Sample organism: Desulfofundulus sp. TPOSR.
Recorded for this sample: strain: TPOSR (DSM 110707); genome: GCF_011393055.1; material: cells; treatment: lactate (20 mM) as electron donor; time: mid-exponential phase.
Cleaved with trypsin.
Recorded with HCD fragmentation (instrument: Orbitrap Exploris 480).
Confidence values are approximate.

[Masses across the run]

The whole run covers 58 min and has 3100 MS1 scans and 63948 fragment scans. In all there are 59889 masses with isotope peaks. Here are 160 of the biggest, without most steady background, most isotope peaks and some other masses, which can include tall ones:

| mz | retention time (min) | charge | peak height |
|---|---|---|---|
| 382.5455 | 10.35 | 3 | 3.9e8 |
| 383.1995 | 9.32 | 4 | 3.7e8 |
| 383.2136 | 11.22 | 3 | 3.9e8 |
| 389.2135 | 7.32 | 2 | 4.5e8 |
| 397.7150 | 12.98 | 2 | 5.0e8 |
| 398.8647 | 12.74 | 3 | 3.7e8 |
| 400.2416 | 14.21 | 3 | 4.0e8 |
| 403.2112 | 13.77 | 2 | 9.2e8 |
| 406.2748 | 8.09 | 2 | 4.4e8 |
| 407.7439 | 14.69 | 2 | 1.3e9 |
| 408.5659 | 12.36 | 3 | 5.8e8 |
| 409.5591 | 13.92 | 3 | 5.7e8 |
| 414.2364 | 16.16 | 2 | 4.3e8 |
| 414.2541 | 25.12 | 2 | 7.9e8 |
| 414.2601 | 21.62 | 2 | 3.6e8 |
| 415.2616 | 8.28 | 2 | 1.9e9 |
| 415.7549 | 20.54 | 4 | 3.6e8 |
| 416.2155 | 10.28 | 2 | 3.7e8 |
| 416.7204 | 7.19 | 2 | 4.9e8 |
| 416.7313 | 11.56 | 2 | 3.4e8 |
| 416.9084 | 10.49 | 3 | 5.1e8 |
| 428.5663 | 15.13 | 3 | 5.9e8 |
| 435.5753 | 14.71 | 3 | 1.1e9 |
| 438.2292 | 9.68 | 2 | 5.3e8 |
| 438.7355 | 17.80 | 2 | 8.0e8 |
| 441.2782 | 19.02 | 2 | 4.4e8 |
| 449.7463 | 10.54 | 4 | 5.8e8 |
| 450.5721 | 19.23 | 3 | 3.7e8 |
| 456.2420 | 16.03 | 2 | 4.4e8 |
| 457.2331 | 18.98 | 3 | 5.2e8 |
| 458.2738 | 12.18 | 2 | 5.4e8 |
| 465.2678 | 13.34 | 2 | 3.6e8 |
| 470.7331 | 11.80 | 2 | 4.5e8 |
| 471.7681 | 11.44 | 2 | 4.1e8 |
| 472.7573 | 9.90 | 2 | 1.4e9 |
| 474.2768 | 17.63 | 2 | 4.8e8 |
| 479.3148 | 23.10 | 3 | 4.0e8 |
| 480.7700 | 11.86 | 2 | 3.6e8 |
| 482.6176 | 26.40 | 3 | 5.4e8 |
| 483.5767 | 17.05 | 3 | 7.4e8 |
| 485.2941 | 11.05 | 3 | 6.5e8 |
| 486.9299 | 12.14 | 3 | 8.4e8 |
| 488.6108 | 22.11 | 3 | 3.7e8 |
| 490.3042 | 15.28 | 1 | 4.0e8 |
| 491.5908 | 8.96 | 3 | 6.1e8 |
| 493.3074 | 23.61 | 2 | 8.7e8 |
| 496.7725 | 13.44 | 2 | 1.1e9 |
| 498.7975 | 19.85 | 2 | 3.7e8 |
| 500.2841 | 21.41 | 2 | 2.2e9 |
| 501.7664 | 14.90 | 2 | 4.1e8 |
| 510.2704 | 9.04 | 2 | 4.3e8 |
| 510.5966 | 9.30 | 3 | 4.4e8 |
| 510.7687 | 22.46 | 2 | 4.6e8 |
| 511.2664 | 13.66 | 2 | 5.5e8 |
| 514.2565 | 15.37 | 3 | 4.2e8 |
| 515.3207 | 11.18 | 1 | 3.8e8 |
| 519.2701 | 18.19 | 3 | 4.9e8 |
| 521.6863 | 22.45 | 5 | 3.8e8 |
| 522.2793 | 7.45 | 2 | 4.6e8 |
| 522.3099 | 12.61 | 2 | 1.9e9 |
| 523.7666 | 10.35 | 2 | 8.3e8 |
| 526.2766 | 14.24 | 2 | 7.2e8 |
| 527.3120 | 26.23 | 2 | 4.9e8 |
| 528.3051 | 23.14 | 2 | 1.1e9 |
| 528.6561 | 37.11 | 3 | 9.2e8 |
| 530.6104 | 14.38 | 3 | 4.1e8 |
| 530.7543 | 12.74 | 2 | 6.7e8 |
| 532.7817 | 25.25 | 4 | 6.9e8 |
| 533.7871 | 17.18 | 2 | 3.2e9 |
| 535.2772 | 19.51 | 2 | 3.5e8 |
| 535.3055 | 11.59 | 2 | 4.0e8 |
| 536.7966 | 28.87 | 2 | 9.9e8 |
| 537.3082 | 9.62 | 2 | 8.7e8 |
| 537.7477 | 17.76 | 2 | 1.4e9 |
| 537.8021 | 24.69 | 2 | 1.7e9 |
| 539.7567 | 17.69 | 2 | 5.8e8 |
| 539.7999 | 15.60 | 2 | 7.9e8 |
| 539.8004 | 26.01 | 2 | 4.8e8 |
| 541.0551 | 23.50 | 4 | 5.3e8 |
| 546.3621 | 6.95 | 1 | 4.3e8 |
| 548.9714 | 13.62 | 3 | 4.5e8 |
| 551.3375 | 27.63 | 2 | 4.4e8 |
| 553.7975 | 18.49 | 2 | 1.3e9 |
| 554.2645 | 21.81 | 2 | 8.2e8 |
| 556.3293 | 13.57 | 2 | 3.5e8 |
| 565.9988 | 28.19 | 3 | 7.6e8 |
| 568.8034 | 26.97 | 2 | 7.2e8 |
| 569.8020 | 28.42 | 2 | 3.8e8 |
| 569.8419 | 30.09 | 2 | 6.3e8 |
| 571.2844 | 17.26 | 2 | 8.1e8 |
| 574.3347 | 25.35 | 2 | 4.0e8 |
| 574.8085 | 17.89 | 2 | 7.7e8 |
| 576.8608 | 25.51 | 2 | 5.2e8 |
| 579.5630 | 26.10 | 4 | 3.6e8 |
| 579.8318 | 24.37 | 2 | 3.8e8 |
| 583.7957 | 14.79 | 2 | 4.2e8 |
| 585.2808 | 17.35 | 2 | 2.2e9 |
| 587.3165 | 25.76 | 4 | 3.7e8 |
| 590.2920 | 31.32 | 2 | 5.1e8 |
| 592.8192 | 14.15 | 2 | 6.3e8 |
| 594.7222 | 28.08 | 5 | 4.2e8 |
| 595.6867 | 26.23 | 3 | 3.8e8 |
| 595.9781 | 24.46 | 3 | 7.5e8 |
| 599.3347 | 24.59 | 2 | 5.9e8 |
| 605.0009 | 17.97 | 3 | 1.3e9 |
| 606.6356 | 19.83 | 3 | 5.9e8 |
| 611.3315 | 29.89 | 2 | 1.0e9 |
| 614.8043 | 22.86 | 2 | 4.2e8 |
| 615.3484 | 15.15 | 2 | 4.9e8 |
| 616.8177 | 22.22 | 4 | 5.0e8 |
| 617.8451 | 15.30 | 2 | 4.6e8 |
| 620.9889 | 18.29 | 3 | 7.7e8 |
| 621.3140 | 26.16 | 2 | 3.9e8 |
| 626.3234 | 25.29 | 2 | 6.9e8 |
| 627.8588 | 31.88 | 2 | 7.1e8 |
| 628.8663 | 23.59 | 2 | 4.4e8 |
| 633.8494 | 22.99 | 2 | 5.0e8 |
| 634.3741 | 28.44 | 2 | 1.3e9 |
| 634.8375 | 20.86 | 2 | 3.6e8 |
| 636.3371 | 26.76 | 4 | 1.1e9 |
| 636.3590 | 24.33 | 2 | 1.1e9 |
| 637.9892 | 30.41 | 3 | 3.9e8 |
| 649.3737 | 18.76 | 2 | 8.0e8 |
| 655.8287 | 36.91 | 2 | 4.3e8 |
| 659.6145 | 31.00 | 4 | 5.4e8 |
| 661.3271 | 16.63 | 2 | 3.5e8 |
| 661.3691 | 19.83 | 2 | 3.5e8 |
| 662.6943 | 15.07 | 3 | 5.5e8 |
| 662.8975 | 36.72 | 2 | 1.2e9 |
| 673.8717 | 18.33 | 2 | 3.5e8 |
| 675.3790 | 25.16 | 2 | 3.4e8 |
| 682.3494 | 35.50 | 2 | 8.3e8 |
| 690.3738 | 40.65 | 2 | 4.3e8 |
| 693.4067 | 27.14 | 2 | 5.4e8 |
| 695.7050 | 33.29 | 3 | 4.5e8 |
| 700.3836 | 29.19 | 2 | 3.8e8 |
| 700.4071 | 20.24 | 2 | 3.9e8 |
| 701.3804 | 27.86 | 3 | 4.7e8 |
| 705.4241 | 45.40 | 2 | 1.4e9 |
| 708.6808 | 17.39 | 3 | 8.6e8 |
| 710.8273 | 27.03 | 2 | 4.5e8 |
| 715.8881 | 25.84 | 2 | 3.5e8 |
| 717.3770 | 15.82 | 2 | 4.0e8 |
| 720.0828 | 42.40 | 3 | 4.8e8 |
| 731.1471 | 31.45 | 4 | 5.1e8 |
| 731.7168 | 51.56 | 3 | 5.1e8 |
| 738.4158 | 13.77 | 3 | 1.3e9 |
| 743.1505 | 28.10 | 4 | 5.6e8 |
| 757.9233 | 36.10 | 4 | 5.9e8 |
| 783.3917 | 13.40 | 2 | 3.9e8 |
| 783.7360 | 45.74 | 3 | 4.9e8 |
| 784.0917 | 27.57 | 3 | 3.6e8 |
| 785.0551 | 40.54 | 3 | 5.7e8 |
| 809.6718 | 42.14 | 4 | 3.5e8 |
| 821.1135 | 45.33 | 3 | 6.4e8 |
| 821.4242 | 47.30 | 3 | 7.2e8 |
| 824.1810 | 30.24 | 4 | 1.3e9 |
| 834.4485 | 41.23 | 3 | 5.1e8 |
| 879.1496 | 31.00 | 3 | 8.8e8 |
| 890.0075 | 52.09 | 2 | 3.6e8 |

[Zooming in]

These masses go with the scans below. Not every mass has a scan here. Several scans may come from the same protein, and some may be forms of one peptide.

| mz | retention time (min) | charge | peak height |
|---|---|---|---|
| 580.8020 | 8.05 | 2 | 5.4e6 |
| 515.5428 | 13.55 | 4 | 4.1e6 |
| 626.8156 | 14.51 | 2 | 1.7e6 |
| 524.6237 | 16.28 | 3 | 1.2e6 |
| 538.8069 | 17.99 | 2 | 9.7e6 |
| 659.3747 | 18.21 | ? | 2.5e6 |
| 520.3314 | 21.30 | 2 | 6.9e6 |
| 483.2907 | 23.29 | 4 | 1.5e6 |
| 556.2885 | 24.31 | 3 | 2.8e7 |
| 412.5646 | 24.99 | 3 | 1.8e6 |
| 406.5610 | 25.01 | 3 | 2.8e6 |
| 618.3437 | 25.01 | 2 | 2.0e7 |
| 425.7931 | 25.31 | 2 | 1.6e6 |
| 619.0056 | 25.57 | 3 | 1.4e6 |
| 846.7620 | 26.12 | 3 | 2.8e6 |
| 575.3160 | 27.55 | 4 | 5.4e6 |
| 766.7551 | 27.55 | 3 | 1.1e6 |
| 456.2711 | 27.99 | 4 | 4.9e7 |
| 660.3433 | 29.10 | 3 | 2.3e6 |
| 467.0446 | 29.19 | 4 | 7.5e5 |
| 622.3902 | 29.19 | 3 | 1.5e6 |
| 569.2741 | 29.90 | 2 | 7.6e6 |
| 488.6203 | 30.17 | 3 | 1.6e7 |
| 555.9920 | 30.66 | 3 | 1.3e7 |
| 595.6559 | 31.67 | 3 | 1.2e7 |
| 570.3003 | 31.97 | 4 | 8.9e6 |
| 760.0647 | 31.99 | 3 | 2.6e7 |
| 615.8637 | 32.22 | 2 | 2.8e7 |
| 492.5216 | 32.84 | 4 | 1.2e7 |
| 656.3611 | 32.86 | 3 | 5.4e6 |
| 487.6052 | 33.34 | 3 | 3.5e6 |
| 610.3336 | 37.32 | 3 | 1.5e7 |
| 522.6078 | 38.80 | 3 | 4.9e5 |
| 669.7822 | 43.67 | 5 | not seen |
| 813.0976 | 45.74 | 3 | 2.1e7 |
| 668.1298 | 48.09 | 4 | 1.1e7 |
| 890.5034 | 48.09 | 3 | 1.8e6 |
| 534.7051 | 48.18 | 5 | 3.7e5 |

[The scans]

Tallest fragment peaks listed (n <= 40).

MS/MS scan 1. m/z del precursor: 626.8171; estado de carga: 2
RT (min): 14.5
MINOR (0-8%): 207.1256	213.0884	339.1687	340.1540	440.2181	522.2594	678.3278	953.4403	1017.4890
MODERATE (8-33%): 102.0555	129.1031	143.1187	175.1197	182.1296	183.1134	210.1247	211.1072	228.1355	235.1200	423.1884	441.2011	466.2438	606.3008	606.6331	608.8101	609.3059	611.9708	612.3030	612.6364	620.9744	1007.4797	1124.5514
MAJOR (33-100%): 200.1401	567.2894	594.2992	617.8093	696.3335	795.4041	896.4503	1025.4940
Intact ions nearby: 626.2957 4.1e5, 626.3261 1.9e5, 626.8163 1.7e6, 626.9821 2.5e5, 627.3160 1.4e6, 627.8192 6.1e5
Annotated peaks:
y1	175.1197
y3	466.2438
y4	567.2894
y5	696.3335
y6	795.4041
y7	896.4503
y8	1025.4940
b2	228.1355
y5-H2O	678.3278
y8-H2O	1007.4797
b2-H2O	210.1247
b2-NH3	211.1072
b3-H2O	339.1687
b3-NH3	340.1540
b4-H2O	440.2181
b4-NH3	441.2011
a2	200.1401
precursor-H2O^2	617.8093
imm E	102.0555
Rank 1: QVETVETQYR, confident
From: DNA-directed RNA polymerase subunit beta' (rpoC, A0A1M6LZ86, Desulfofundulus thermosubterraneus)

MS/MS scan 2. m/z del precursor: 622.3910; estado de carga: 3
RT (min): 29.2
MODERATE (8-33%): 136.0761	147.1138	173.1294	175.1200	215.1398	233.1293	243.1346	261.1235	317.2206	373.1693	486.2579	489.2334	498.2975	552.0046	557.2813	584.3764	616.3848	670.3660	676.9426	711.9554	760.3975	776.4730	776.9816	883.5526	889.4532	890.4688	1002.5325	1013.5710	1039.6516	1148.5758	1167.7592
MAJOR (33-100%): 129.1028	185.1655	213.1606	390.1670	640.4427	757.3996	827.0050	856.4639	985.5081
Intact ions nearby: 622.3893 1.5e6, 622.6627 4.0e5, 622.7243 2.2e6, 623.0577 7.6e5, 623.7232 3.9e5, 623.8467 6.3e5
Annotated peaks:
y1	147.1138
y3	317.2206
y6	640.4427
y10	1039.6516
y11	1167.7592
y11^2	584.3764
y14^2	711.9554
y15^2	776.4730
y16^2	827.0050
y17^2	883.5526
b2	213.1606
y1-H2O	129.1028
a2	185.1655
precursor-H2O^3	616.3848
y15^2+i	776.9816
Rank 1: VLTEAAIKGKVDPLIGLK, confident
From: DNA-directed RNA polymerase subunit beta' (rpoC, A0A1M6LZ86, Desulfofundulus thermosubterraneus)

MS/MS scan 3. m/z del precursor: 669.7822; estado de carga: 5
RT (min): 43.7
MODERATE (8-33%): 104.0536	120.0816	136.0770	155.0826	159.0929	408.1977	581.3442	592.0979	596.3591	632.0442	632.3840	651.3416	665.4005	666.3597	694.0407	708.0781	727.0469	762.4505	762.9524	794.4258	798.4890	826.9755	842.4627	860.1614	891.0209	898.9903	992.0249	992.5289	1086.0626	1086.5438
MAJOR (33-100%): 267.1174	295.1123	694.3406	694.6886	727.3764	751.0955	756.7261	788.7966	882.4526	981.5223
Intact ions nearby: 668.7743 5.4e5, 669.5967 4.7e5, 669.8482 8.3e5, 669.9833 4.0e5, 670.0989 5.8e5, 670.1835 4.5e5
Annotated peaks:
y13^2	762.4505
y14^2	826.9755
y15^2	891.0209
y16^3	632.0442
y18^3	708.0781
y19^3	751.0955
y20^3	788.7966
y22^3	860.1614
b5	581.3442
b7	882.4526
b8	981.5223
b2-NH3^2	120.0816
imm W	159.0929
y16^3+i	632.3840
y13^2+i	762.9524
Rank 1: VRPEVWDVLEEVIKEHPVLLNRAPTLHR, fairly confident
From: DNA-directed RNA polymerase subunit beta' (rpoC, A0A1M6LZ86, Desulfofundulus thermosubterraneus)

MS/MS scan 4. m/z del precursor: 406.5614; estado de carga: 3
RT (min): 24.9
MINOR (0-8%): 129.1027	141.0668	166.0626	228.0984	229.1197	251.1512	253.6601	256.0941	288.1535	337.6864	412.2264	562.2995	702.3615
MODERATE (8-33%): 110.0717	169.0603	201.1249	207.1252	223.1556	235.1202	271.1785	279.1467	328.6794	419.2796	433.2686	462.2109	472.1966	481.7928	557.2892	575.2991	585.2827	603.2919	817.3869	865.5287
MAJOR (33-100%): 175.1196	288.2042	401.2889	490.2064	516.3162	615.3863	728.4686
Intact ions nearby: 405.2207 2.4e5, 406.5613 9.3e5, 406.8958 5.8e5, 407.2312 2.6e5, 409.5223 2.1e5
Annotated peaks:
y1	175.1196
y2	288.2042
y3	401.2889
y4	516.3162
y5	615.3863
y6	728.4686
y7	865.5287
y7^2	433.2686
y8^2	481.7928
b3	256.0941
b5	490.2064
b6	603.2919
b7	702.3615
b8	817.3869
y2-NH3	271.1785
b2-H2O	169.0603
b5-H2O	472.1966
b6-H2O	585.2827
a3	228.0984
a5	462.2109
a6	575.2991
DL-CO internal	201.1249
PH-CO internal	207.1252
HI-CO internal	223.1556
DL internal	229.1197
PH internal	235.1202
HI internal	251.1512
PHIVD internal	562.2995
imm H	110.0717
Rank 1: EGS[-18.0106]PHIVDLIR, tentative / E[-18.0106]GSPHIVDLIR, doubtful
From: Carbamoyl phosphate synthase large chain (carB, A0A1M6BTE4, Desulfofundulus thermosubterraneus)

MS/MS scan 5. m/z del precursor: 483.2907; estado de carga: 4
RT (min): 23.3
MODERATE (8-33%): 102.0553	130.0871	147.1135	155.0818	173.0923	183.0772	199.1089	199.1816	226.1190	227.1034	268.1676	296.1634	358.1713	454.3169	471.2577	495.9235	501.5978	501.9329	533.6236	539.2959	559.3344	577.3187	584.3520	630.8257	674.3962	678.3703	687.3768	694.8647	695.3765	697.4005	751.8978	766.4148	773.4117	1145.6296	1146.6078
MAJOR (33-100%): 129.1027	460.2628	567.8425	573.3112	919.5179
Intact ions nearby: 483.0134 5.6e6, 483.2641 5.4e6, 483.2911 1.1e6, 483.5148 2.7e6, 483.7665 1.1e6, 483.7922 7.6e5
Annotated peaks:
y10^2	567.8425
y13^2	674.3962
b4	454.3169
b7	697.4005
y10-NH3^2	559.3344
imm E	102.0553
Rank 1: RILAEGGVGSINHLLKPR, tentative
From: 5'-methylthioadenosine phosphorylase (SAMN02745219_00938, A0A1M6DJF8, Desulfofundulus thermosubterraneus), if the peptide is right

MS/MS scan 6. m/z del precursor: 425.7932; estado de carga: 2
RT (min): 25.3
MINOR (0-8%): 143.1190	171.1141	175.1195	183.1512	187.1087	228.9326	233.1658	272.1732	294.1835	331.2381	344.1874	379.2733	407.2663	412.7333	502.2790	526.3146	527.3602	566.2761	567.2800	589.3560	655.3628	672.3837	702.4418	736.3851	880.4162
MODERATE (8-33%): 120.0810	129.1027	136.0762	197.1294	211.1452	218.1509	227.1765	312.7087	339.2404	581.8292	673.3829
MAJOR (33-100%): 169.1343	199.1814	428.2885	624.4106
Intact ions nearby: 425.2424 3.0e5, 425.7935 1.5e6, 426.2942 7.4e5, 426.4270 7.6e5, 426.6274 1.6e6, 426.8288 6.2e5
Annotated peaks:
y2	218.1509
y3	331.2381
y4	428.2885
y5	527.3602
y6	624.4106
y6^2	312.7087
b2	227.1765
a2	199.1814
PV-CO internal	169.1343
IP-CO internal	183.1512
PV internal	197.1294
IP internal	211.1452
PVP internal	294.1835
PIK internal	339.2404
IPVP internal	407.2663
Rank 1: IIPVPIKA, confident
From: DNA-directed RNA polymerase subunit beta' (rpoC, A0A1M6LZ86, Desulfofundulus thermosubterraneus)

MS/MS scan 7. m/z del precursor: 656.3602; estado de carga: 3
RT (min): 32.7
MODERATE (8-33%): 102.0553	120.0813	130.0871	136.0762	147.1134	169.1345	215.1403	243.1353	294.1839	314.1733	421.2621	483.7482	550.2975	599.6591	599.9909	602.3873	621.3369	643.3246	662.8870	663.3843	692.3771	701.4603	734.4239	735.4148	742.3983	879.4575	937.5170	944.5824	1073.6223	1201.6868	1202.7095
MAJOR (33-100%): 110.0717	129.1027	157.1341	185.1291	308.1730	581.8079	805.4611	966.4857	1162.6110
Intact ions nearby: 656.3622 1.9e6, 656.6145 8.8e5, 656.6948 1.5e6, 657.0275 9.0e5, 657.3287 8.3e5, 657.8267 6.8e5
Annotated peaks:
y1	147.1134
y2	294.1839
y4	643.3246
y5	742.3983
y6	879.4575
y7	966.4857
y7^2	483.7482
y9	1162.6110
y9^2	581.8079
y15^3	599.6591
b3	308.1730
b4	421.2621
b5	550.2975
b6	663.3843
b7	734.4239
b8	805.4611
y1-H2O	129.1027
y1-NH3	130.0871
IE-CO internal	215.1403
IE internal	243.1353
imm E	102.0553
imm H	110.0717
imm F	120.0813
imm Y	136.0762
y15^3+i	599.9909
Rank 1: LGHIELAAPVSHVWYFK, confident
From: DNA-directed RNA polymerase subunit beta' (rpoC, A0A1M6LZ86, Desulfofundulus thermosubterraneus)
Another precursor seems to contribute: ALEEPLRQIANNAGAEGSVVVEKVK (4+), giving b2 185.1291, b3 314.1733, y5 602.3873, y6 701.4603, b8 937.5170, y9 944.5824, y10 1073.6223, y12 1201.6868

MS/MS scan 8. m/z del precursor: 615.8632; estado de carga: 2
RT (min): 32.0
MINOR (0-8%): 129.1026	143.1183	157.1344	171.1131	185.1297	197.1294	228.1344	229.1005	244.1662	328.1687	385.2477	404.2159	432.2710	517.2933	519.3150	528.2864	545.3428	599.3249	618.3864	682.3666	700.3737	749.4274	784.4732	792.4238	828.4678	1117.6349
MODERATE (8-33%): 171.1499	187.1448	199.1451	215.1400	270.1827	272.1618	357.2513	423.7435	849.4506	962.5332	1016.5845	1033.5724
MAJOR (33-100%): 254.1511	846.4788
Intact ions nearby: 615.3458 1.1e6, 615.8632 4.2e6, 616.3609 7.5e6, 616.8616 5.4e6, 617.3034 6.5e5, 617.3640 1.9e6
Annotated peaks:
y5	519.3150
y6	618.3864
y7	749.4274
y8	846.4788
y8^2	423.7435
y10	1016.5845
y11	1117.6349
b2	215.1400
b3	272.1618
b4	385.2477
y1-H2O	129.1026
y8-H2O	828.4678
b2-H2O	197.1294
b3-H2O	254.1511
a2	187.1448
a3	244.1662
a4	357.2513
GI-CO internal	143.1183
LA-CO internal	157.1344
GI internal	171.1131
LA internal	185.1297
PM internal	229.1005
PMV internal	328.1687
PMVSL internal	528.2864
PMVSLA internal	599.3249
Rank 1: ITGIPMVSLATK, confident
From: Carbamoyl phosphate synthase large chain (carB, A0A1M6BTE4, Desulfofundulus thermosubterraneus)
Another precursor seems to contribute: VVALGFQLAEGK (2+), giving b2 199.1451, b3 270.1827, y4 404.2159, y7 792.4238, y8 849.4506, y9 962.5332, y10 1033.5724

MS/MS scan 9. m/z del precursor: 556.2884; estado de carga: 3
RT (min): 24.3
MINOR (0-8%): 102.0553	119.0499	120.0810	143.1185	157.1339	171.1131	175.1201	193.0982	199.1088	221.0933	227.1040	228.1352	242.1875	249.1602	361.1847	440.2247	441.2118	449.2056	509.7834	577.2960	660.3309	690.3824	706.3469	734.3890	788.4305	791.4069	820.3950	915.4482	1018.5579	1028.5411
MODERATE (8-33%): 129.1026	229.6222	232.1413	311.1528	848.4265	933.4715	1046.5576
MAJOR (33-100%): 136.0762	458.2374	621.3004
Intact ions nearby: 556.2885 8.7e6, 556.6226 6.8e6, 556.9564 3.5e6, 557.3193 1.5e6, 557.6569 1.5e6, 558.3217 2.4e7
Annotated peaks: no ion series assigned
Rank 1: not identified

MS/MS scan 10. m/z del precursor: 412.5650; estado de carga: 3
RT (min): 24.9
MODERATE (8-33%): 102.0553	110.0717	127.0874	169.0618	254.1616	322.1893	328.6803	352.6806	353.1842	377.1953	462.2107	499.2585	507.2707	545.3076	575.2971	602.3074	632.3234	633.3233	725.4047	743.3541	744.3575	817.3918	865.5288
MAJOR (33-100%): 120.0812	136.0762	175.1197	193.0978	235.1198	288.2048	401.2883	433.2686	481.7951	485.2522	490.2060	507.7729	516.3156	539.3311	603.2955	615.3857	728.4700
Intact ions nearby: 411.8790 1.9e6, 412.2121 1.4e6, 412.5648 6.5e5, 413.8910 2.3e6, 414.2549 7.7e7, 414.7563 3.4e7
Annotated peaks:
y1	175.1197
y2	288.2048
y3	401.2883
y4	516.3156
y5	615.3857
y6	728.4700
y7	865.5288
y7^2	433.2686
y8^2	481.7951
y10-NH3^2	545.3076
b2-H2O	169.0618
b5-H2O	490.2060
b6-H2O	603.2955
b8-H2O	817.3918
a1	102.0553
PH internal	235.1198
imm H	110.0717
Rank 1: EGSPHIVDLIR, confident
From: Carbamoyl phosphate synthase large chain (carB, A0A1M6BTE4, Desulfofundulus thermosubterraneus)

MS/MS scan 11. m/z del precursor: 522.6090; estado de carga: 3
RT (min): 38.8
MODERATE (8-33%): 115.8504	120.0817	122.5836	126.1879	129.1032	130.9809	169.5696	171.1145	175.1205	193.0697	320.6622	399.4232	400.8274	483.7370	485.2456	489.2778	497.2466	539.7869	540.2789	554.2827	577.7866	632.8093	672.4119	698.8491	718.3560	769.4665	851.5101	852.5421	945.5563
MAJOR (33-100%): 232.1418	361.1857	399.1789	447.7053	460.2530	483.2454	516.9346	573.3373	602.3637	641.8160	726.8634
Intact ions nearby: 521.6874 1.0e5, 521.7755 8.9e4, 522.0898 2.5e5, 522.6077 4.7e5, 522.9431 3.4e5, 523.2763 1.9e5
Annotated peaks:
y1	175.1205
y2	232.1418
y3	361.1857
y4	460.2530
y5	573.3373
y6	672.4119
y7	769.4665
y10^2	577.7866
y11^2	641.8160
y13^2	726.8634
b2	171.1145
y11-H2O^2	632.8093
y13-NH3^2	718.3560
precursor-NH3^3	516.9346
imm F	120.0817
Rank 1: LGIQAFEPVLVEGR with a potassium ion in place of a proton (+37.956 Da); the site is not settled, fairly confident
From: DNA-directed RNA polymerase subunit beta' (rpoC, A0A1M6LZ86, Desulfofundulus thermosubterraneus)

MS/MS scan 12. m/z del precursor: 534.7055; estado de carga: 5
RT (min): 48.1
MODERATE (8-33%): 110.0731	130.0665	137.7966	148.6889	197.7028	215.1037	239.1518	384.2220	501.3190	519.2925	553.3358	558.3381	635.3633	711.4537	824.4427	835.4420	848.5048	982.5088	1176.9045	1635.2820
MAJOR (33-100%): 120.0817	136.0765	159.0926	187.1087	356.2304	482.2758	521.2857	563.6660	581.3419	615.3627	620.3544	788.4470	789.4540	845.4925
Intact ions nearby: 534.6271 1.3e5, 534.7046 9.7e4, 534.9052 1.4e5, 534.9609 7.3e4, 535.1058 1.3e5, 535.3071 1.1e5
Against scan 3, this peptide measures about 675.38 Da lighter. Recurring here: that scan's b5. Shifted by that mass, divided by the ion's charge: scan 3's y15^2 to 553.3358 (y9^2 here), y20^3 to 563.6660 (y14^3 here).
Annotated peaks:
y6	711.4537
y6^2	356.2304
y7	848.5048
y9^2	553.3358
y13^2	788.4470
y14^3	563.6660
b4	482.2758
b5	581.3419
b2-NH3	239.1518
DV-CO internal	187.1087
DV internal	215.1037
imm H	110.0731
imm W	159.0926
Rank 1: VRPEVWDVLEEVIKEHPVLLNR, fairly confident
From: DNA-directed RNA polymerase subunit beta' (rpoC, A0A1M6LZ86, Desulfofundulus thermosubterraneus)
Another precursor seems to contribute: HGGIVGVFGYGGGVIGR (3+), giving y5 501.3190, b6 521.2857, y6 558.3381, y7 615.3627, b7 620.3544, b9 824.4427, y9 835.4420, y10 982.5088

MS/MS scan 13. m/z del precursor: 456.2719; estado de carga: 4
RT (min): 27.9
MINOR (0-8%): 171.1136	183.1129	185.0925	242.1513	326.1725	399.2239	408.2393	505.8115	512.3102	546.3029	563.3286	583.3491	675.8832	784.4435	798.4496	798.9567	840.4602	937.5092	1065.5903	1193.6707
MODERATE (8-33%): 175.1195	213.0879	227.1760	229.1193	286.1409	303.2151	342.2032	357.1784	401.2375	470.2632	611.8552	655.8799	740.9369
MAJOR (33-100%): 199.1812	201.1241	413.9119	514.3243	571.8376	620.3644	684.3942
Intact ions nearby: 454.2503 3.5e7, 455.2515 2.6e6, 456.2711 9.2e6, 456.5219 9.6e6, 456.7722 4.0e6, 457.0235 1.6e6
Annotated peaks:
y1	175.1195
y2	303.2151
y4	546.3029
y6^2	401.2375
y8^2	514.3243
y9^2	571.8376
y10^2	620.3644
y10^3	413.9119
y11^2	655.8799
y12^2	684.3942
y13^2	740.9369
y14^2	798.4496
b2	227.1760
b3	342.2032
b5	512.3102
b6	583.3491
y6-NH3	784.4435
y8-NH3^2	505.8115
y9-NH3^2	563.3286
y10-NH3^2	611.8552
y12-NH3^2	675.8832
a2	199.1812
LG internal	171.1136
PD-CO internal	185.0925
LD-CO internal	201.1241
PD internal	213.0879
LD internal	229.1193
LGA internal	242.1513
DLG internal	286.1409
PDI internal	326.1725
DLGA internal	357.1784
LDLG internal	399.2239
y14^2+i	798.9567
Rank 1: LLDLGAPDIIVRNEKR, confident
From: DNA-directed RNA polymerase subunit beta' (rpoC, A0A1M6LZ86, Desulfofundulus thermosubterraneus)

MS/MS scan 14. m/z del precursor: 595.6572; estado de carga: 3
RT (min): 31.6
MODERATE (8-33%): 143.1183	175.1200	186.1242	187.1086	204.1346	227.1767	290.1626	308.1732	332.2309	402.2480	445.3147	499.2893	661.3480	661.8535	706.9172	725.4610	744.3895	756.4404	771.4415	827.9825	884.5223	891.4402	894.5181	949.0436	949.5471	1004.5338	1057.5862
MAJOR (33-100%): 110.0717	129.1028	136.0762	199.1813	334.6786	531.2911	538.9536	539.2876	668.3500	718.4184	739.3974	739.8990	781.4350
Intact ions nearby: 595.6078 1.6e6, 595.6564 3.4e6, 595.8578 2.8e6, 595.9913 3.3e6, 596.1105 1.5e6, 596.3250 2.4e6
Annotated peaks:
y1	175.1200
y3	402.2480
y4	531.2911
y5	668.3500
y5^2	334.6786
y6	781.4350
y7	894.5181
y8	1057.5862
y10^2	661.3480
y12^2	739.3974
y13^3	538.9536
b3	308.1732
b8	891.4402
b9	1004.5338
b3-H2O	290.1626
a2	143.1183
LL-CO internal	199.1813
LL internal	227.1767
imm H	110.0717
imm Y	136.0762
y13^3+i	539.2876
y10^2+i	661.8535
y12^2+i	739.8990
Rank 1: GLHGVYTYLLHEVQR, confident
From: DNA-directed RNA polymerase subunit beta' (rpoC, A0A1M6LZ86, Desulfofundulus thermosubterraneus)

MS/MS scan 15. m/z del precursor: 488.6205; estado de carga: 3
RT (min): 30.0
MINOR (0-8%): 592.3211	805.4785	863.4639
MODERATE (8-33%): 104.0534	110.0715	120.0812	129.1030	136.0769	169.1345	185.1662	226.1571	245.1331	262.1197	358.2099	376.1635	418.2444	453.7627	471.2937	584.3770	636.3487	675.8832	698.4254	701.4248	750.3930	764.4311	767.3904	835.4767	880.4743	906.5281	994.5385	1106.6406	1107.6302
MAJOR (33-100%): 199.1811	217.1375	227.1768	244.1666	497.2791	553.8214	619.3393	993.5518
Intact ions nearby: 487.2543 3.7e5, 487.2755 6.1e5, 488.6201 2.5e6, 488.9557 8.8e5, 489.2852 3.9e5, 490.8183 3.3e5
Annotated peaks:
y2	244.1666
y5	584.3770
y6	698.4254
y7	835.4767
y7^2	418.2444
y8	906.5281
y8^2	453.7627
y11^2	619.3393
y12^2	675.8832
b2	227.1768
b3	358.2099
b4	471.2937
b8	880.4743
b9	993.5518
b9^2	497.2791
b10	1106.6406
b10^2	553.8214
y1-H2O	129.1030
y2-H2O	226.1571
a2	199.1811
LM-CO internal	217.1375
LM internal	245.1331
imm M	104.0534
imm H	110.0715
Rank 1: LLMLSAHNILNPK, confident
From: DNA-directed RNA polymerase subunit beta' (rpoC, A0A1M6LZ86, Desulfofundulus thermosubterraneus)

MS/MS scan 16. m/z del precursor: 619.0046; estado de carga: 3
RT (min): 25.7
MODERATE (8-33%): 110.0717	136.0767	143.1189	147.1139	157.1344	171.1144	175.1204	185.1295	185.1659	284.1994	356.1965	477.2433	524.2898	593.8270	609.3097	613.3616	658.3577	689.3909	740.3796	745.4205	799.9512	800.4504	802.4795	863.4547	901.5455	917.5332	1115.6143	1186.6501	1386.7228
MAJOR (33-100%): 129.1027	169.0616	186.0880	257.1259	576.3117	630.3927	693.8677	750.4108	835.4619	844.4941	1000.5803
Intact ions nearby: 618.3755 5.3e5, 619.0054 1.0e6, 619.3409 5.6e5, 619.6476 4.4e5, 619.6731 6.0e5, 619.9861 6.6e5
Annotated peaks:
y1	147.1139
y5	630.3927
y6	745.4205
y7	844.4941
y9	1000.5803
y10	1115.6143
y11	1186.6501
y11^2	593.8270
y12^2	658.3577
y13	1386.7228
y13^2	693.8677
y14^2	750.4108
y15^2	799.9512
y16^2	835.4619
b2	186.0880
b3	257.1259
b4	356.1965
y1-H2O	129.1027
y5-NH3	613.3616
b2-NH3	169.0616
AV-CO internal	143.1189
IA-CO internal	157.1344
AV internal	171.1144
IA internal	185.1295
AVI internal	284.1994
y15^2+i	800.4504
Rank 1: GQAVIAEADGVVDVREVK, confident
From: DNA-directed RNA polymerase subunit beta' (rpoC, A0A1M6LZ86, Desulfofundulus thermosubterraneus)

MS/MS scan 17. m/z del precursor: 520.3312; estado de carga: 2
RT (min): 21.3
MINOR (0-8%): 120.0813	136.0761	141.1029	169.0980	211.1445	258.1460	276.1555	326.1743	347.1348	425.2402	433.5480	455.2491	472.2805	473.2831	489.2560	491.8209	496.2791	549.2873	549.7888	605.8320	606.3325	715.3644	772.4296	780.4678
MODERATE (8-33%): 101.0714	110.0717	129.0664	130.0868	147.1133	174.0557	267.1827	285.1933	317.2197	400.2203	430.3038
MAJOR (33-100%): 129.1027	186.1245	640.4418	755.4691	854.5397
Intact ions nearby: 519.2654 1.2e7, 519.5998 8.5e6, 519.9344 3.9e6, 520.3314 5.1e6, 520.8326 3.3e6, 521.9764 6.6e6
Compared with scan 2, the neutral mass is about 825.50 Da lighter. Recurring here: that scan's y1, y3 and y6.
Annotated peaks:
y1	147.1133
y3	317.2197
y4	430.3038
y6	640.4418
y7	755.4691
y8	854.5397
y9^2	491.8209
b2	186.1245
b3	285.1933
b4	400.2203
b8	780.4678
y1-H2O	129.1027
y1-NH3	130.0868
b2-NH3	169.0980
b3-H2O	267.1827
PL internal	211.1445
DPL internal	326.1743
VDPL internal	425.2402
Rank 1: GKVDPLIGLK, confident
From: DNA-directed RNA polymerase subunit beta' (rpoC, A0A1M6LZ86, Desulfofundulus thermosubterraneus)

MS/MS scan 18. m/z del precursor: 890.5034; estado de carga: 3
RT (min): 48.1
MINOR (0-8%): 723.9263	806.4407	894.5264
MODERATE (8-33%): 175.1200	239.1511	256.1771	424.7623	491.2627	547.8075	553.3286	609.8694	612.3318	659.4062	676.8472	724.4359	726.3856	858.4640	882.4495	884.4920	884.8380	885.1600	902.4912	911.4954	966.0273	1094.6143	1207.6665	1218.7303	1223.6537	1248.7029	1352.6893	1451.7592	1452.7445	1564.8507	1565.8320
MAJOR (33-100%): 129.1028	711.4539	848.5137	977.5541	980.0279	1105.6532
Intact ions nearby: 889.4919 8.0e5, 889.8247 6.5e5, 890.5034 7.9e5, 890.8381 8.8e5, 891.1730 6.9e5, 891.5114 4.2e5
Same neutral mass as scan 12, at another charge and at about the same time. Recurring here: scan 12's y6, y7 and y9^2.
Annotated peaks:
y1	175.1200
y6	711.4539
y7	848.5137
y7^2	424.7623
y8	977.5541
y9	1105.6532
y9^2	553.3286
y10	1218.7303
y10^2	609.8694
y11^2	659.4062
y12^2	723.9263
y15^2	894.5264
y20^2	1207.6665
b2	256.1771
b7	882.4495
b8^2	491.2627
b9	1094.6143
b9^2	547.8075
b10	1223.6537
b10^2	612.3318
b11	1352.6893
b11^2	676.8472
b12	1451.7592
b12^2	726.3856
b13	1564.8507
b15^2	911.4954
b16^2	980.0279
b2-NH3	239.1511
b15-H2O^2	902.4912
precursor-H2O^3	884.4920
precursor-NH3^3	884.8380
Rank 1: VRPEVWDVLEEVIKEHPVLLNR, confident
From: DNA-directed RNA polymerase subunit beta' (rpoC, A0A1M6LZ86, Desulfofundulus thermosubterraneus)

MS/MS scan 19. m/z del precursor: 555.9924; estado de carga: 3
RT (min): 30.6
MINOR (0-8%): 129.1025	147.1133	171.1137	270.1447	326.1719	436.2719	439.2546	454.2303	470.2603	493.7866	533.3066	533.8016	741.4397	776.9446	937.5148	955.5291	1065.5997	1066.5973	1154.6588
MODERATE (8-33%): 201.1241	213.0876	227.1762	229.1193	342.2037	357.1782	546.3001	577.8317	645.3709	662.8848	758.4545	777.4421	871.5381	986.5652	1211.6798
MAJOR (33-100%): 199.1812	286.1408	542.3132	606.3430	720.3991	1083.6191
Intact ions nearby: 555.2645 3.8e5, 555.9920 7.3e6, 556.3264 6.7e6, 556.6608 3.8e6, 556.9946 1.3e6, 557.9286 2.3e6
Relative to scan 13, the neutral mass is about 156.10 Da lighter. Shared peaks include scan 13's b2 and b3. Shifted by that mass, divided by the ion's charge: scan 13's y2 to 147.1133 (y1 here), y8^2 to 436.2719 (y7^2 here), y9^2 to 493.7866 (y8^2 here), y10^2 to 542.3132 (y9^2 here), y11^2 to 577.8317 (y10^2 here).
Annotated peaks:
y1	147.1133
y4	546.3001
y5	645.3709
y6	758.4545
y7	871.5381
y7^2	436.2719
y8	986.5652
y8^2	493.7866
y9	1083.6191
y9^2	542.3132
y10	1154.6588
y10^2	577.8317
y11	1211.6798
y11^2	606.3430
y12^2	662.8848
y13^2	720.3991
y14^2	776.9446
b2	227.1762
b3	342.2037
y1-H2O	129.1025
y9-H2O	1065.5997
y9-NH3	1066.5973
y9-H2O^2	533.3066
y9-NH3^2	533.8016
a2	199.1812
LG internal	171.1137
LD-CO internal	201.1241
PD internal	213.0876
LD internal	229.1193
DLG internal	286.1408
PDI internal	326.1719
DLGA internal	357.1782
PDII internal	439.2546
y14^2+i	777.4421
Rank 1: LLDLGAPDIIVRNEK, confident
From: DNA-directed RNA polymerase subunit beta' (rpoC, A0A1M6LZ86, Desulfofundulus thermosubterraneus)

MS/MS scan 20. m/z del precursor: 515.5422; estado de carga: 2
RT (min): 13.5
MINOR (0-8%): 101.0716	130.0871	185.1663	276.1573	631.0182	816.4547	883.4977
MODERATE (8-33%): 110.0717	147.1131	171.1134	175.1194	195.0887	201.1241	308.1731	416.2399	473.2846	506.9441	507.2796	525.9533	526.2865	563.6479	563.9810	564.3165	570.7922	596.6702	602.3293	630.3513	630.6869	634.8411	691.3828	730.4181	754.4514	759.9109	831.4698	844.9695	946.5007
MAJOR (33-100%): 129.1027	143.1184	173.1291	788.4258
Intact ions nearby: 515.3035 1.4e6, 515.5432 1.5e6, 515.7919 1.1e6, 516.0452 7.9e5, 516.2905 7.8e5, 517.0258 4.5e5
Annotated peaks: no ion series assigned
Rank 1: unknown

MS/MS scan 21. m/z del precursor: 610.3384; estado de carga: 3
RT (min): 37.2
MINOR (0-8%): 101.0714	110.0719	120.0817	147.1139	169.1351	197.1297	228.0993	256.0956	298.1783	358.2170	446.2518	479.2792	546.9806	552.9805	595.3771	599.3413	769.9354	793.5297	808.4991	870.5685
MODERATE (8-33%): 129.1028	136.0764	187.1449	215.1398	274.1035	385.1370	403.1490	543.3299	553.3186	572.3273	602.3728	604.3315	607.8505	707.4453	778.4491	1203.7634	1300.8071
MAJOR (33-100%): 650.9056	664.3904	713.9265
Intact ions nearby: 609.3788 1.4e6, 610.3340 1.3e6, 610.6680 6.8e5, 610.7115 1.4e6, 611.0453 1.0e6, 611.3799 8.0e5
Annotated peaks:
y6^2	358.2170
y8^2	479.2792
y9^2	543.3299
y10^2	607.8505
y11^2	664.3904
y12^2	713.9265
y13^2	778.4491
y14^3	552.9805
b3	274.1035
b4	403.1490
y10-NH3^2	599.3413
y13-NH3^2	769.9354
b3-H2O	256.0956
b4-H2O	385.1370
precursor-H2O^3	604.3315
y14^3+i	553.3186
Rank 1: DGTEVIEKLEDRLVGR, fairly confident
From: DNA-directed RNA polymerase subunit beta' (rpoC, A0A1M6LZ86, Desulfofundulus thermosubterraneus)

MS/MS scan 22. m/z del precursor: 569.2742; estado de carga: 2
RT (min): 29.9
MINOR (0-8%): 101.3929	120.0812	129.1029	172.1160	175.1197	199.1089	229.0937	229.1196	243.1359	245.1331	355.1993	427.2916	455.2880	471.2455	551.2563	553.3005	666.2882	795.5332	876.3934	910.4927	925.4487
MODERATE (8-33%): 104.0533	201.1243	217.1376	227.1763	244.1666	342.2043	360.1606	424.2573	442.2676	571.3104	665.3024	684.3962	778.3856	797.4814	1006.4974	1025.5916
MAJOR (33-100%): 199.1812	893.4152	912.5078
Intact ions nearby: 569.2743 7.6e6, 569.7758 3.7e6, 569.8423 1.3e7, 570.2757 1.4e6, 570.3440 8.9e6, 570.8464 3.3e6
Annotated peaks:
y1	175.1197
y4	551.2563
y5	665.3024
y6	778.3856
y7	893.4152
y8	1006.4974
b2	245.1331
b3	360.1606
y7-NH3	876.3934
a2	217.1376
imm M	104.0533
imm F	120.0812
Rank 1: MLDLNNFDR, confident
From: DNA-directed RNA polymerase subunit beta' (rpoC, A0A1M6LZ86, Desulfofundulus thermosubterraneus)
Another precursor seems to contribute: LIDILEPTPK (2+), giving b2 227.1763, y2 244.1666, b3 342.2043, y4 442.2676, b4 455.2880, y5 571.3104, y6 684.3962, y7 797.4814, y8 912.5078, y9 1025.5916

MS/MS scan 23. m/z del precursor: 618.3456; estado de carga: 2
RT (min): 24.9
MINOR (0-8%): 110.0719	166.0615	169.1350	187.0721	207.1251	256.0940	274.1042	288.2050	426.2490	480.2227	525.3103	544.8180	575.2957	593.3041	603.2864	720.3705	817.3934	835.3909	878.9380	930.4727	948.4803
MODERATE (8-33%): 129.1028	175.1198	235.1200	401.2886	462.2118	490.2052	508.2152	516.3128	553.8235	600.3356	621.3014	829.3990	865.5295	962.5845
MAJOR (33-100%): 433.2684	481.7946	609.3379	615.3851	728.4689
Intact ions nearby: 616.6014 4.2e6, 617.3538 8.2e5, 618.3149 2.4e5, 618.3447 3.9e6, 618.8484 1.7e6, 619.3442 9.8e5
Same neutral mass as scan 10, at another charge and at about the same time. Recurring here: that scan's y2, y3, y4, y5, y6, y7, y7^2 and y8^2.
Annotated peaks:
y1	175.1198
y2	288.2050
y3	401.2886
y4	516.3128
y5	615.3851
y6	728.4689
y7	865.5295
y7^2	433.2684
y8	962.5845
y8^2	481.7946
y9^2	525.3103
y10^2	553.8235
b2	187.0721
b3	274.1042
b5	508.2152
b6	621.3014
b7	720.3705
b8	835.3909
b9	948.4803
y10-H2O^2	544.8180
b3-H2O	256.0940
b5-H2O	490.2052
b6-H2O	603.2864
b8-H2O	817.3934
b9-H2O	930.4727
a5	480.2227
a6	593.3041
precursor-H2O^2	609.3379
PH-CO internal	207.1251
PH internal	235.1200
imm H	110.0719
Rank 1: EGSPHIVDLIR, confident
From: Carbamoyl phosphate synthase large chain (carB, A0A1M6BTE4, Desulfofundulus thermosubterraneus)

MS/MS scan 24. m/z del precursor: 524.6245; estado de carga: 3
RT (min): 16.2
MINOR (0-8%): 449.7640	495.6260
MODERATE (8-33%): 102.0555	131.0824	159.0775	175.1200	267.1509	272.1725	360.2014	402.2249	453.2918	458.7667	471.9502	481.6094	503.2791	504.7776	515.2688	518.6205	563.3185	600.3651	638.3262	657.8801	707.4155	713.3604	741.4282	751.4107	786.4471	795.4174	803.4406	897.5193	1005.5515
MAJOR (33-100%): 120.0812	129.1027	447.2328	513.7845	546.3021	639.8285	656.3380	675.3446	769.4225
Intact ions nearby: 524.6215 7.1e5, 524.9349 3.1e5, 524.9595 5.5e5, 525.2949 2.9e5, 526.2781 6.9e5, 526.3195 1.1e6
Annotated peaks:
y1	175.1200
y3	360.2014
y4	447.2328
y5	546.3021
y6	675.3446
y7	803.4406
y7^2	402.2249
y8^2	458.7667
y12^3	481.6094
b5	656.3380
b6	769.4225
b7	897.5193
b8^2	513.7845
b9^2	563.3185
y8-H2O^2	449.7640
b5-H2O	638.3262
b6-H2O	751.4107
b8-H2O^2	504.7776
a1	102.0555
a6	741.4282
precursor-H2O^3	518.6205
Rank 1: ELRQELKEVSGQR, confident
From: DNA-directed RNA polymerase subunit beta' (rpoC, A0A1M6LZ86, Desulfofundulus thermosubterraneus)

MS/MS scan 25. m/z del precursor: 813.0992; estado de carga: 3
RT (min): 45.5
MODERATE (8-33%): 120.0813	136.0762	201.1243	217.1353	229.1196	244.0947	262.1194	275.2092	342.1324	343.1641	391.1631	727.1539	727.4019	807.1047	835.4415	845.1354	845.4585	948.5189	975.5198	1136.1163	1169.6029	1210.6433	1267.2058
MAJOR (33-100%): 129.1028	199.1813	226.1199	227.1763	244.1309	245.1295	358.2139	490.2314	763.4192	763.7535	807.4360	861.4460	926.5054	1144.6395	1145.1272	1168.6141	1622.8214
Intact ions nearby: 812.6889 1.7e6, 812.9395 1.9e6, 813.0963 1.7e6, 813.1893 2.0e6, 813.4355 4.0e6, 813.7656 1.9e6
Annotated peaks:
y2	275.2092
y7	835.4415
y8	948.5189
y10	1168.6141
y14	1622.8214
y15^2	861.4460
b2	227.1763
y1-H2O	129.1028
a2	199.1813
precursor-H2O^3	807.1047
PDE internal	342.1324
NEV internal	343.1641
FNE internal	391.1631
FNEV internal	490.2314
imm F	120.0813
imm Y	136.0762
precursor-H2O^3+i	807.4360
Rank 1: IIFNEVVPDELGYLNTVMDKK, fairly confident
From: DNA-directed RNA polymerase subunit beta' (rpoC, A0A1M6LZ86, Desulfofundulus thermosubterraneus)

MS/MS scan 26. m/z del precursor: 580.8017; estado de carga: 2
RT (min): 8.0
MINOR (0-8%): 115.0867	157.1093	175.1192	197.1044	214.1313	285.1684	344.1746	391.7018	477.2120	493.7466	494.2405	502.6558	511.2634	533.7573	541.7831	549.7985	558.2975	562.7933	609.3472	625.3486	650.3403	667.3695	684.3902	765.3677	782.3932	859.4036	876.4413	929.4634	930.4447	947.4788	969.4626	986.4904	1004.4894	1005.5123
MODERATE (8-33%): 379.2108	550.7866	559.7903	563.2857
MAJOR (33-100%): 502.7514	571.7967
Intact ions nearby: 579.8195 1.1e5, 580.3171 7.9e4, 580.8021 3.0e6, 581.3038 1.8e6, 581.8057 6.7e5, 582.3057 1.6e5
Annotated peaks:
y1	175.1192
y3	379.2108
y4	494.2405
y5	650.3403
y7	876.4413
y8	947.4788
b2	214.1313
b3	285.1684
b5	511.2634
b6	667.3695
b7	782.3932
b7^2	391.7018
b9	986.4904
b9^2	493.7466
y1-H2O	157.1093
y4-NH3	477.2120
y7-NH3	859.4036
y8-H2O	929.4634
y8-NH3	930.4447
b2-NH3	197.1044
b7-NH3	765.3677
b9-NH3	969.4626
precursor-H2O^2	571.7967
Rank 1: GRAPERDGFR, confident
From: Carbamoyl phosphate synthase large chain (carB, A0A1M6BTE4, Desulfofundulus thermosubterraneus)

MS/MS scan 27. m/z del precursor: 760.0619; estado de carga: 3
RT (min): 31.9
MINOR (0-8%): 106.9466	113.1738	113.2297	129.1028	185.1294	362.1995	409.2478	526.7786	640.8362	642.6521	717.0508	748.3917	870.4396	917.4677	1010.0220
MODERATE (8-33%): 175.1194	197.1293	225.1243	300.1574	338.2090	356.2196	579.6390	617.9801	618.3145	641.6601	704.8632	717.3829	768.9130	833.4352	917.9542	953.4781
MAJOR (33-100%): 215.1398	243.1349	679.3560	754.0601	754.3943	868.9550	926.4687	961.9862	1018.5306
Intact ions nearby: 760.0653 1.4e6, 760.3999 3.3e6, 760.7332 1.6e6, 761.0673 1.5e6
Annotated peaks:
y1	175.1194
y5^2	362.1995
y8^2	526.7786
y10^2	640.8362
y11^2	704.8632
y12^2	768.9130
y13^2	833.4352
y14^2	868.9550
y15^2	926.4687
y16^2	961.9862
y16^3	641.6601
y17^2	1018.5306
y17^3	679.3560
y18^3	717.0508
b2	243.1349
b3	356.2196
y15-H2O^2	917.4677
y15-NH3^2	917.9542
y16-NH3^2	953.4781
y17-NH3^2	1010.0220
b2-H2O	225.1243
b3-H2O	338.2090
b4-H2O	409.2478
a2	215.1398
precursor-H2O^3	754.0601
precursor-NH3^3	754.3943
LA internal	185.1294
LAD internal	300.1574
y18^3+i	717.3829
Rank 1: EILADAEKQVETVETQYRR, confident
From: DNA-directed RNA polymerase subunit beta' (rpoC, A0A1M6LZ86, Desulfofundulus thermosubterraneus)

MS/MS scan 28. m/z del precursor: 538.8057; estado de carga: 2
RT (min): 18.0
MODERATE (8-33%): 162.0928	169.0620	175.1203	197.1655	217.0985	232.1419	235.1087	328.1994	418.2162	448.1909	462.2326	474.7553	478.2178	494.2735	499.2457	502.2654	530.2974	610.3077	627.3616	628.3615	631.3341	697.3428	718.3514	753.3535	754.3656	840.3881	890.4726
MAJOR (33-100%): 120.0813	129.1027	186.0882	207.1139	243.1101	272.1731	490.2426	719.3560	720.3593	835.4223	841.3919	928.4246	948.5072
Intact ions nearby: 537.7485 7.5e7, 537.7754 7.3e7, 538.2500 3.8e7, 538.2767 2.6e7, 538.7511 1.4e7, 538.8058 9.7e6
Annotated peaks:
y1	175.1203
y4	494.2735
y5	631.3341
y7	835.4223
y7^2	418.2162
y8	948.5072
y8^2	474.7553
precursor-NH3^2	530.2974
imm F	120.0813
Rank 1: KLGFHFATR, confident
From: DNA-directed RNA polymerase subunit beta' (rpoC, A0A1M6LZ86, Desulfofundulus thermosubterraneus)

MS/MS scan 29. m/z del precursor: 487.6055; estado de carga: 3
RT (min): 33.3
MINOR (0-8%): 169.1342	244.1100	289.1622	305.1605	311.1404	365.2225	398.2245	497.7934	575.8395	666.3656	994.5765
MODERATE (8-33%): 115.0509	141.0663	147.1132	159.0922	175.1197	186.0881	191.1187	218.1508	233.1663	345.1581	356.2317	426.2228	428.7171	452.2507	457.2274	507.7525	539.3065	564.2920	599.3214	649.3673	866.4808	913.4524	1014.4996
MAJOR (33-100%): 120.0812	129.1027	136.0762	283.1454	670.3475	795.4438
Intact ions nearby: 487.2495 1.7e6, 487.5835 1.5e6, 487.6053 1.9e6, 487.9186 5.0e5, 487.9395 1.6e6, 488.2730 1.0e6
Annotated peaks:
y1	147.1132
y2	218.1508
y3	365.2225
y4	452.2507
y5	599.3214
y7	795.4438
y7^2	398.2245
y8	866.4808
y9	994.5765
y9^2	497.7934
y11^2	575.8395
y12^2	649.3673
b2	311.1404
b6	666.3656
y1-H2O	129.1027
b5-H2O^2	289.1622
a2	283.1454
GVKA internal	356.2317
imm F	120.0812
imm Y	136.0762
Rank 1: YFGVKAPVFSFAK, confident
From: Carbamoyl phosphate synthase large chain (carB, A0A1M6BTE4, Desulfofundulus thermosubterraneus)
Another precursor seems to contribute: GGAFLTGWMLHNR (3+), giving b2 115.0509, y1 175.1197, b3 186.0881, y3 426.2228, y4 539.3065, y5 670.3475, y7 913.4524, y8 1014.4996

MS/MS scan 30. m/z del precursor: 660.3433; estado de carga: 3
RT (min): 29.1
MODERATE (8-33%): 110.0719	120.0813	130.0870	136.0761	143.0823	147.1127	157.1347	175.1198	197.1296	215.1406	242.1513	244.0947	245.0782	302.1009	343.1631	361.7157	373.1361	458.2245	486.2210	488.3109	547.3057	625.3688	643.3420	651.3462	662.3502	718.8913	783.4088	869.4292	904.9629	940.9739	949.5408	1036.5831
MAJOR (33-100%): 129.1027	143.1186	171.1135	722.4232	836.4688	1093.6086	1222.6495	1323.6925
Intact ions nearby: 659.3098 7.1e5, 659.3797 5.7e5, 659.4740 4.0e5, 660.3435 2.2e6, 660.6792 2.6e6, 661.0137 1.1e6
Annotated peaks:
y1	147.1127
y4	488.3109
y5	625.3688
y6	722.4232
y6^2	361.7157
y7	836.4688
y8	949.5408
y9	1036.5831
y10	1093.6086
y10^2	547.3057
y11	1222.6495
y12	1323.6925
y12^2	662.3502
y13^2	718.8913
y14^2	783.4088
y16^2	869.4292
y17^2	904.9629
b2	171.1135
b3	242.1513
y1-H2O	129.1027
y1-NH3	130.0870
a2	143.1186
AA internal	143.0823
LT-H2O internal	197.1296
LT internal	215.1406
AGD internal	244.0947
DE internal	245.0782
GDE internal	302.1009
AGDE internal	373.1361
imm H	110.0719
Rank 1: VAAGDELTEGSINPHDLLK, confident
From: DNA-directed RNA polymerase subunit beta' (rpoC, A0A1M6LZ86, Desulfofundulus thermosubterraneus)

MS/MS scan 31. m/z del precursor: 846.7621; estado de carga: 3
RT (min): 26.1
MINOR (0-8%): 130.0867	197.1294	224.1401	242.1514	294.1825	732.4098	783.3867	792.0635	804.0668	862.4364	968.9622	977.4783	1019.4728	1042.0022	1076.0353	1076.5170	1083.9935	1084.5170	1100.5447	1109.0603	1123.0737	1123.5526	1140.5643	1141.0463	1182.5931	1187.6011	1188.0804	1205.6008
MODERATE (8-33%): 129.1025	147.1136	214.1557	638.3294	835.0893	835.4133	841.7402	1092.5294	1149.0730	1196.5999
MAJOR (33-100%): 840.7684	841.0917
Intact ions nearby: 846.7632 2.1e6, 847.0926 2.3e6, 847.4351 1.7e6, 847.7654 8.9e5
Annotated peaks:
y1	147.1136
y2	294.1825
y10^2	638.3294
y13^2	862.4364
y15^2	977.4783
y16^2	1042.0022
y17^2	1092.5294
y18^2	1149.0730
y19^2	1205.6008
b2	242.1514
b19^2	1196.5999
y1-H2O	129.1025
y1-NH3	130.0867
y15-NH3^2	968.9622
y18-NH3^2	1140.5643
b2-H2O	224.1401
b12-NH3^2	783.3867
b19-NH3^2	1188.0804
a2	214.1557
precursor-H2O^3	840.7684
precursor-NH3^3	841.0917
Rank 1: QLLTETEYREYREKYGNAFK, fairly confident
From: DNA-directed RNA polymerase subunit beta' (rpoC, A0A1M6LZ86, Desulfofundulus thermosubterraneus)

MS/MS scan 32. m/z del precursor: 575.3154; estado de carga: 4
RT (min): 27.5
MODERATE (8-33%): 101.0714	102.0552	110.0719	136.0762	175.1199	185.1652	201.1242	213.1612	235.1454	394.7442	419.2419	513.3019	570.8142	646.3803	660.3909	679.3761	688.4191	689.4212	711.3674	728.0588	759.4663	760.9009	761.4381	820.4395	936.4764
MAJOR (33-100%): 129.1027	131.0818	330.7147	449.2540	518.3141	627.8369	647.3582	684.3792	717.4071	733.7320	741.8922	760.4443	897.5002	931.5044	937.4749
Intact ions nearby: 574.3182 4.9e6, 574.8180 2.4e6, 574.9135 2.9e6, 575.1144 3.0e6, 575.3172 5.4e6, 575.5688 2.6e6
Annotated peaks:
y1	175.1199
y4	518.3141
y5	647.3582
y6	760.4443
y7	897.5002
y7^2	449.2540
y8^2	513.3019
y9^2	570.8142
y10^2	627.8369
y11^2	684.3792
y12^2	741.8922
y17^3	679.3761
y18^3	733.7320
b3	419.2419
b5	660.3909
b6	717.4071
b8	931.5044
b13-H2O^2	760.9009
a2	235.1454
imm Q	101.0714
imm E	102.0552
imm H	110.0719
imm Y	136.0762
Rank 1: VYRLQGVDINDKHIEVMIR, confident
From: DNA-directed RNA polymerase subunit beta' (rpoC, A0A1M6LZ86, Desulfofundulus thermosubterraneus)

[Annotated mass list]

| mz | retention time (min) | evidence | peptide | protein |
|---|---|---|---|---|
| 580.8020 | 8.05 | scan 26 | GRAPERDGFR | carB |
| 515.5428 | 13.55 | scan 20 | no label | - |
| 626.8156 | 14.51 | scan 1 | QVETVETQYR | rpoC |
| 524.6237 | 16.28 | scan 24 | ELRQELKEVSGQR | rpoC |
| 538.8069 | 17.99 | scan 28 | KLGFHFATR | rpoC |
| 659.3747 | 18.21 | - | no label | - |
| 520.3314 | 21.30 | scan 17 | GKVDPLIGLK | rpoC |
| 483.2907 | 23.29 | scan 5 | RILAEGGVGSINHLLKPR (uncertain) | 5'-methylthioadenosine phosphorylase (A0A1M6DJF8), if the peptide is right |
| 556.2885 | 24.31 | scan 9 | no label | - |
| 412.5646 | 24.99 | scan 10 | EGSPHIVDLIR | carB |
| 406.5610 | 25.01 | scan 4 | EGS[-18.0106]PHIVDLIR (site uncertain) | carB |
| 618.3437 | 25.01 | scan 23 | EGSPHIVDLIR | carB |
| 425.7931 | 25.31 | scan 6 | IIPVPIKA | rpoC |
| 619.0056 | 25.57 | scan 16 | GQAVIAEADGVVDVREVK | rpoC |
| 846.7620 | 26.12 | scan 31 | QLLTETEYREYREKYGNAFK | rpoC |
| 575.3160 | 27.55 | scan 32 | VYRLQGVDINDKHIEVMIR | rpoC |
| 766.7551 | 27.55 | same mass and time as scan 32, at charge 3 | VYRLQGVDINDKHIEVMIR | rpoC |
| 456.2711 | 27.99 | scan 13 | LLDLGAPDIIVRNEKR | rpoC |
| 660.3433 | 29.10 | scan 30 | VAAGDELTEGSINPHDLLK | rpoC |
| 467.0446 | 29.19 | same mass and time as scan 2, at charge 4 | VLTEAAIKGKVDPLIGLK | rpoC |
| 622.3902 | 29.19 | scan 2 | VLTEAAIKGKVDPLIGLK | rpoC |
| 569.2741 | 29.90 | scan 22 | MLDLNNFDR | rpoC |
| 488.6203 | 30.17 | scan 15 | LLMLSAHNILNPK | rpoC |
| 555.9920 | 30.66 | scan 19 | LLDLGAPDIIVRNEK | rpoC |
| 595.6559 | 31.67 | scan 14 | GLHGVYTYLLHEVQR | rpoC |
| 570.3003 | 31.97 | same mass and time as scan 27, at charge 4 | EILADAEKQVETVETQYRR | rpoC |
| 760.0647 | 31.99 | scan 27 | EILADAEKQVETVETQYRR | rpoC |
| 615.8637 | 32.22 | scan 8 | ITGIPMVSLATK | carB |
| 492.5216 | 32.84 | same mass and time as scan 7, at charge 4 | LGHIELAAPVSHVWYFK | rpoC |
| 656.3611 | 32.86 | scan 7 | LGHIELAAPVSHVWYFK | rpoC |
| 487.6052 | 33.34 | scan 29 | YFGVKAPVFSFAK | carB |
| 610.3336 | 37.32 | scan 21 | DGTEVIEKLEDRLVGR | rpoC |
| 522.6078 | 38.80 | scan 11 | LGIQAFEPVLVEGR with a potassium ion in place of a proton (+37.956 Da) (unlocalised) | rpoC |
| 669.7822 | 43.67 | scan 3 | VRPEVWDVLEEVIKEHPVLLNRAPTLHR | rpoC |
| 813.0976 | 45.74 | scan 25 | IIFNEVVPDELGYLNTVMDKK | rpoC |
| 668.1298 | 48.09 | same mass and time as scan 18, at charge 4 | VRPEVWDVLEEVIKEHPVLLNR | rpoC |
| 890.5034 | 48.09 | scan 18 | VRPEVWDVLEEVIKEHPVLLNR | rpoC |
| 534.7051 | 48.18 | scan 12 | VRPEVWDVLEEVIKEHPVLLNR | rpoC |

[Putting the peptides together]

- Scans 1, 2, 3, 6, 7, 11, 12, 13, 14, 15, 16, 17, 18, 19, 21, 22, 24, 25, 27, 28, 30, 31 and 32: 22 peptides of DNA-directed RNA polymerase subunit beta' (rpoC, A0A1M6LZ86, Desulfofundulus thermosubterraneus). These scans cover residues 1-9, 92-108, 148-167, 190-202, 271-286, 393-434, 471-483, 554-574, 601-609, 627-645, 714-721, 787-802, 923-940, 973-991, 994-1027 and 1100-1117 of its 1169 residues.
- Scans 4, 8, 10, 23, 26 and 29: 4 peptides of Carbamoyl phosphate synthase large chain (carB, A0A1M6BTE4, Desulfofundulus thermosubterraneus). These scans cover residues 848-859, 881-893, 990-1000 and 1014-1023 of its 1071 residues.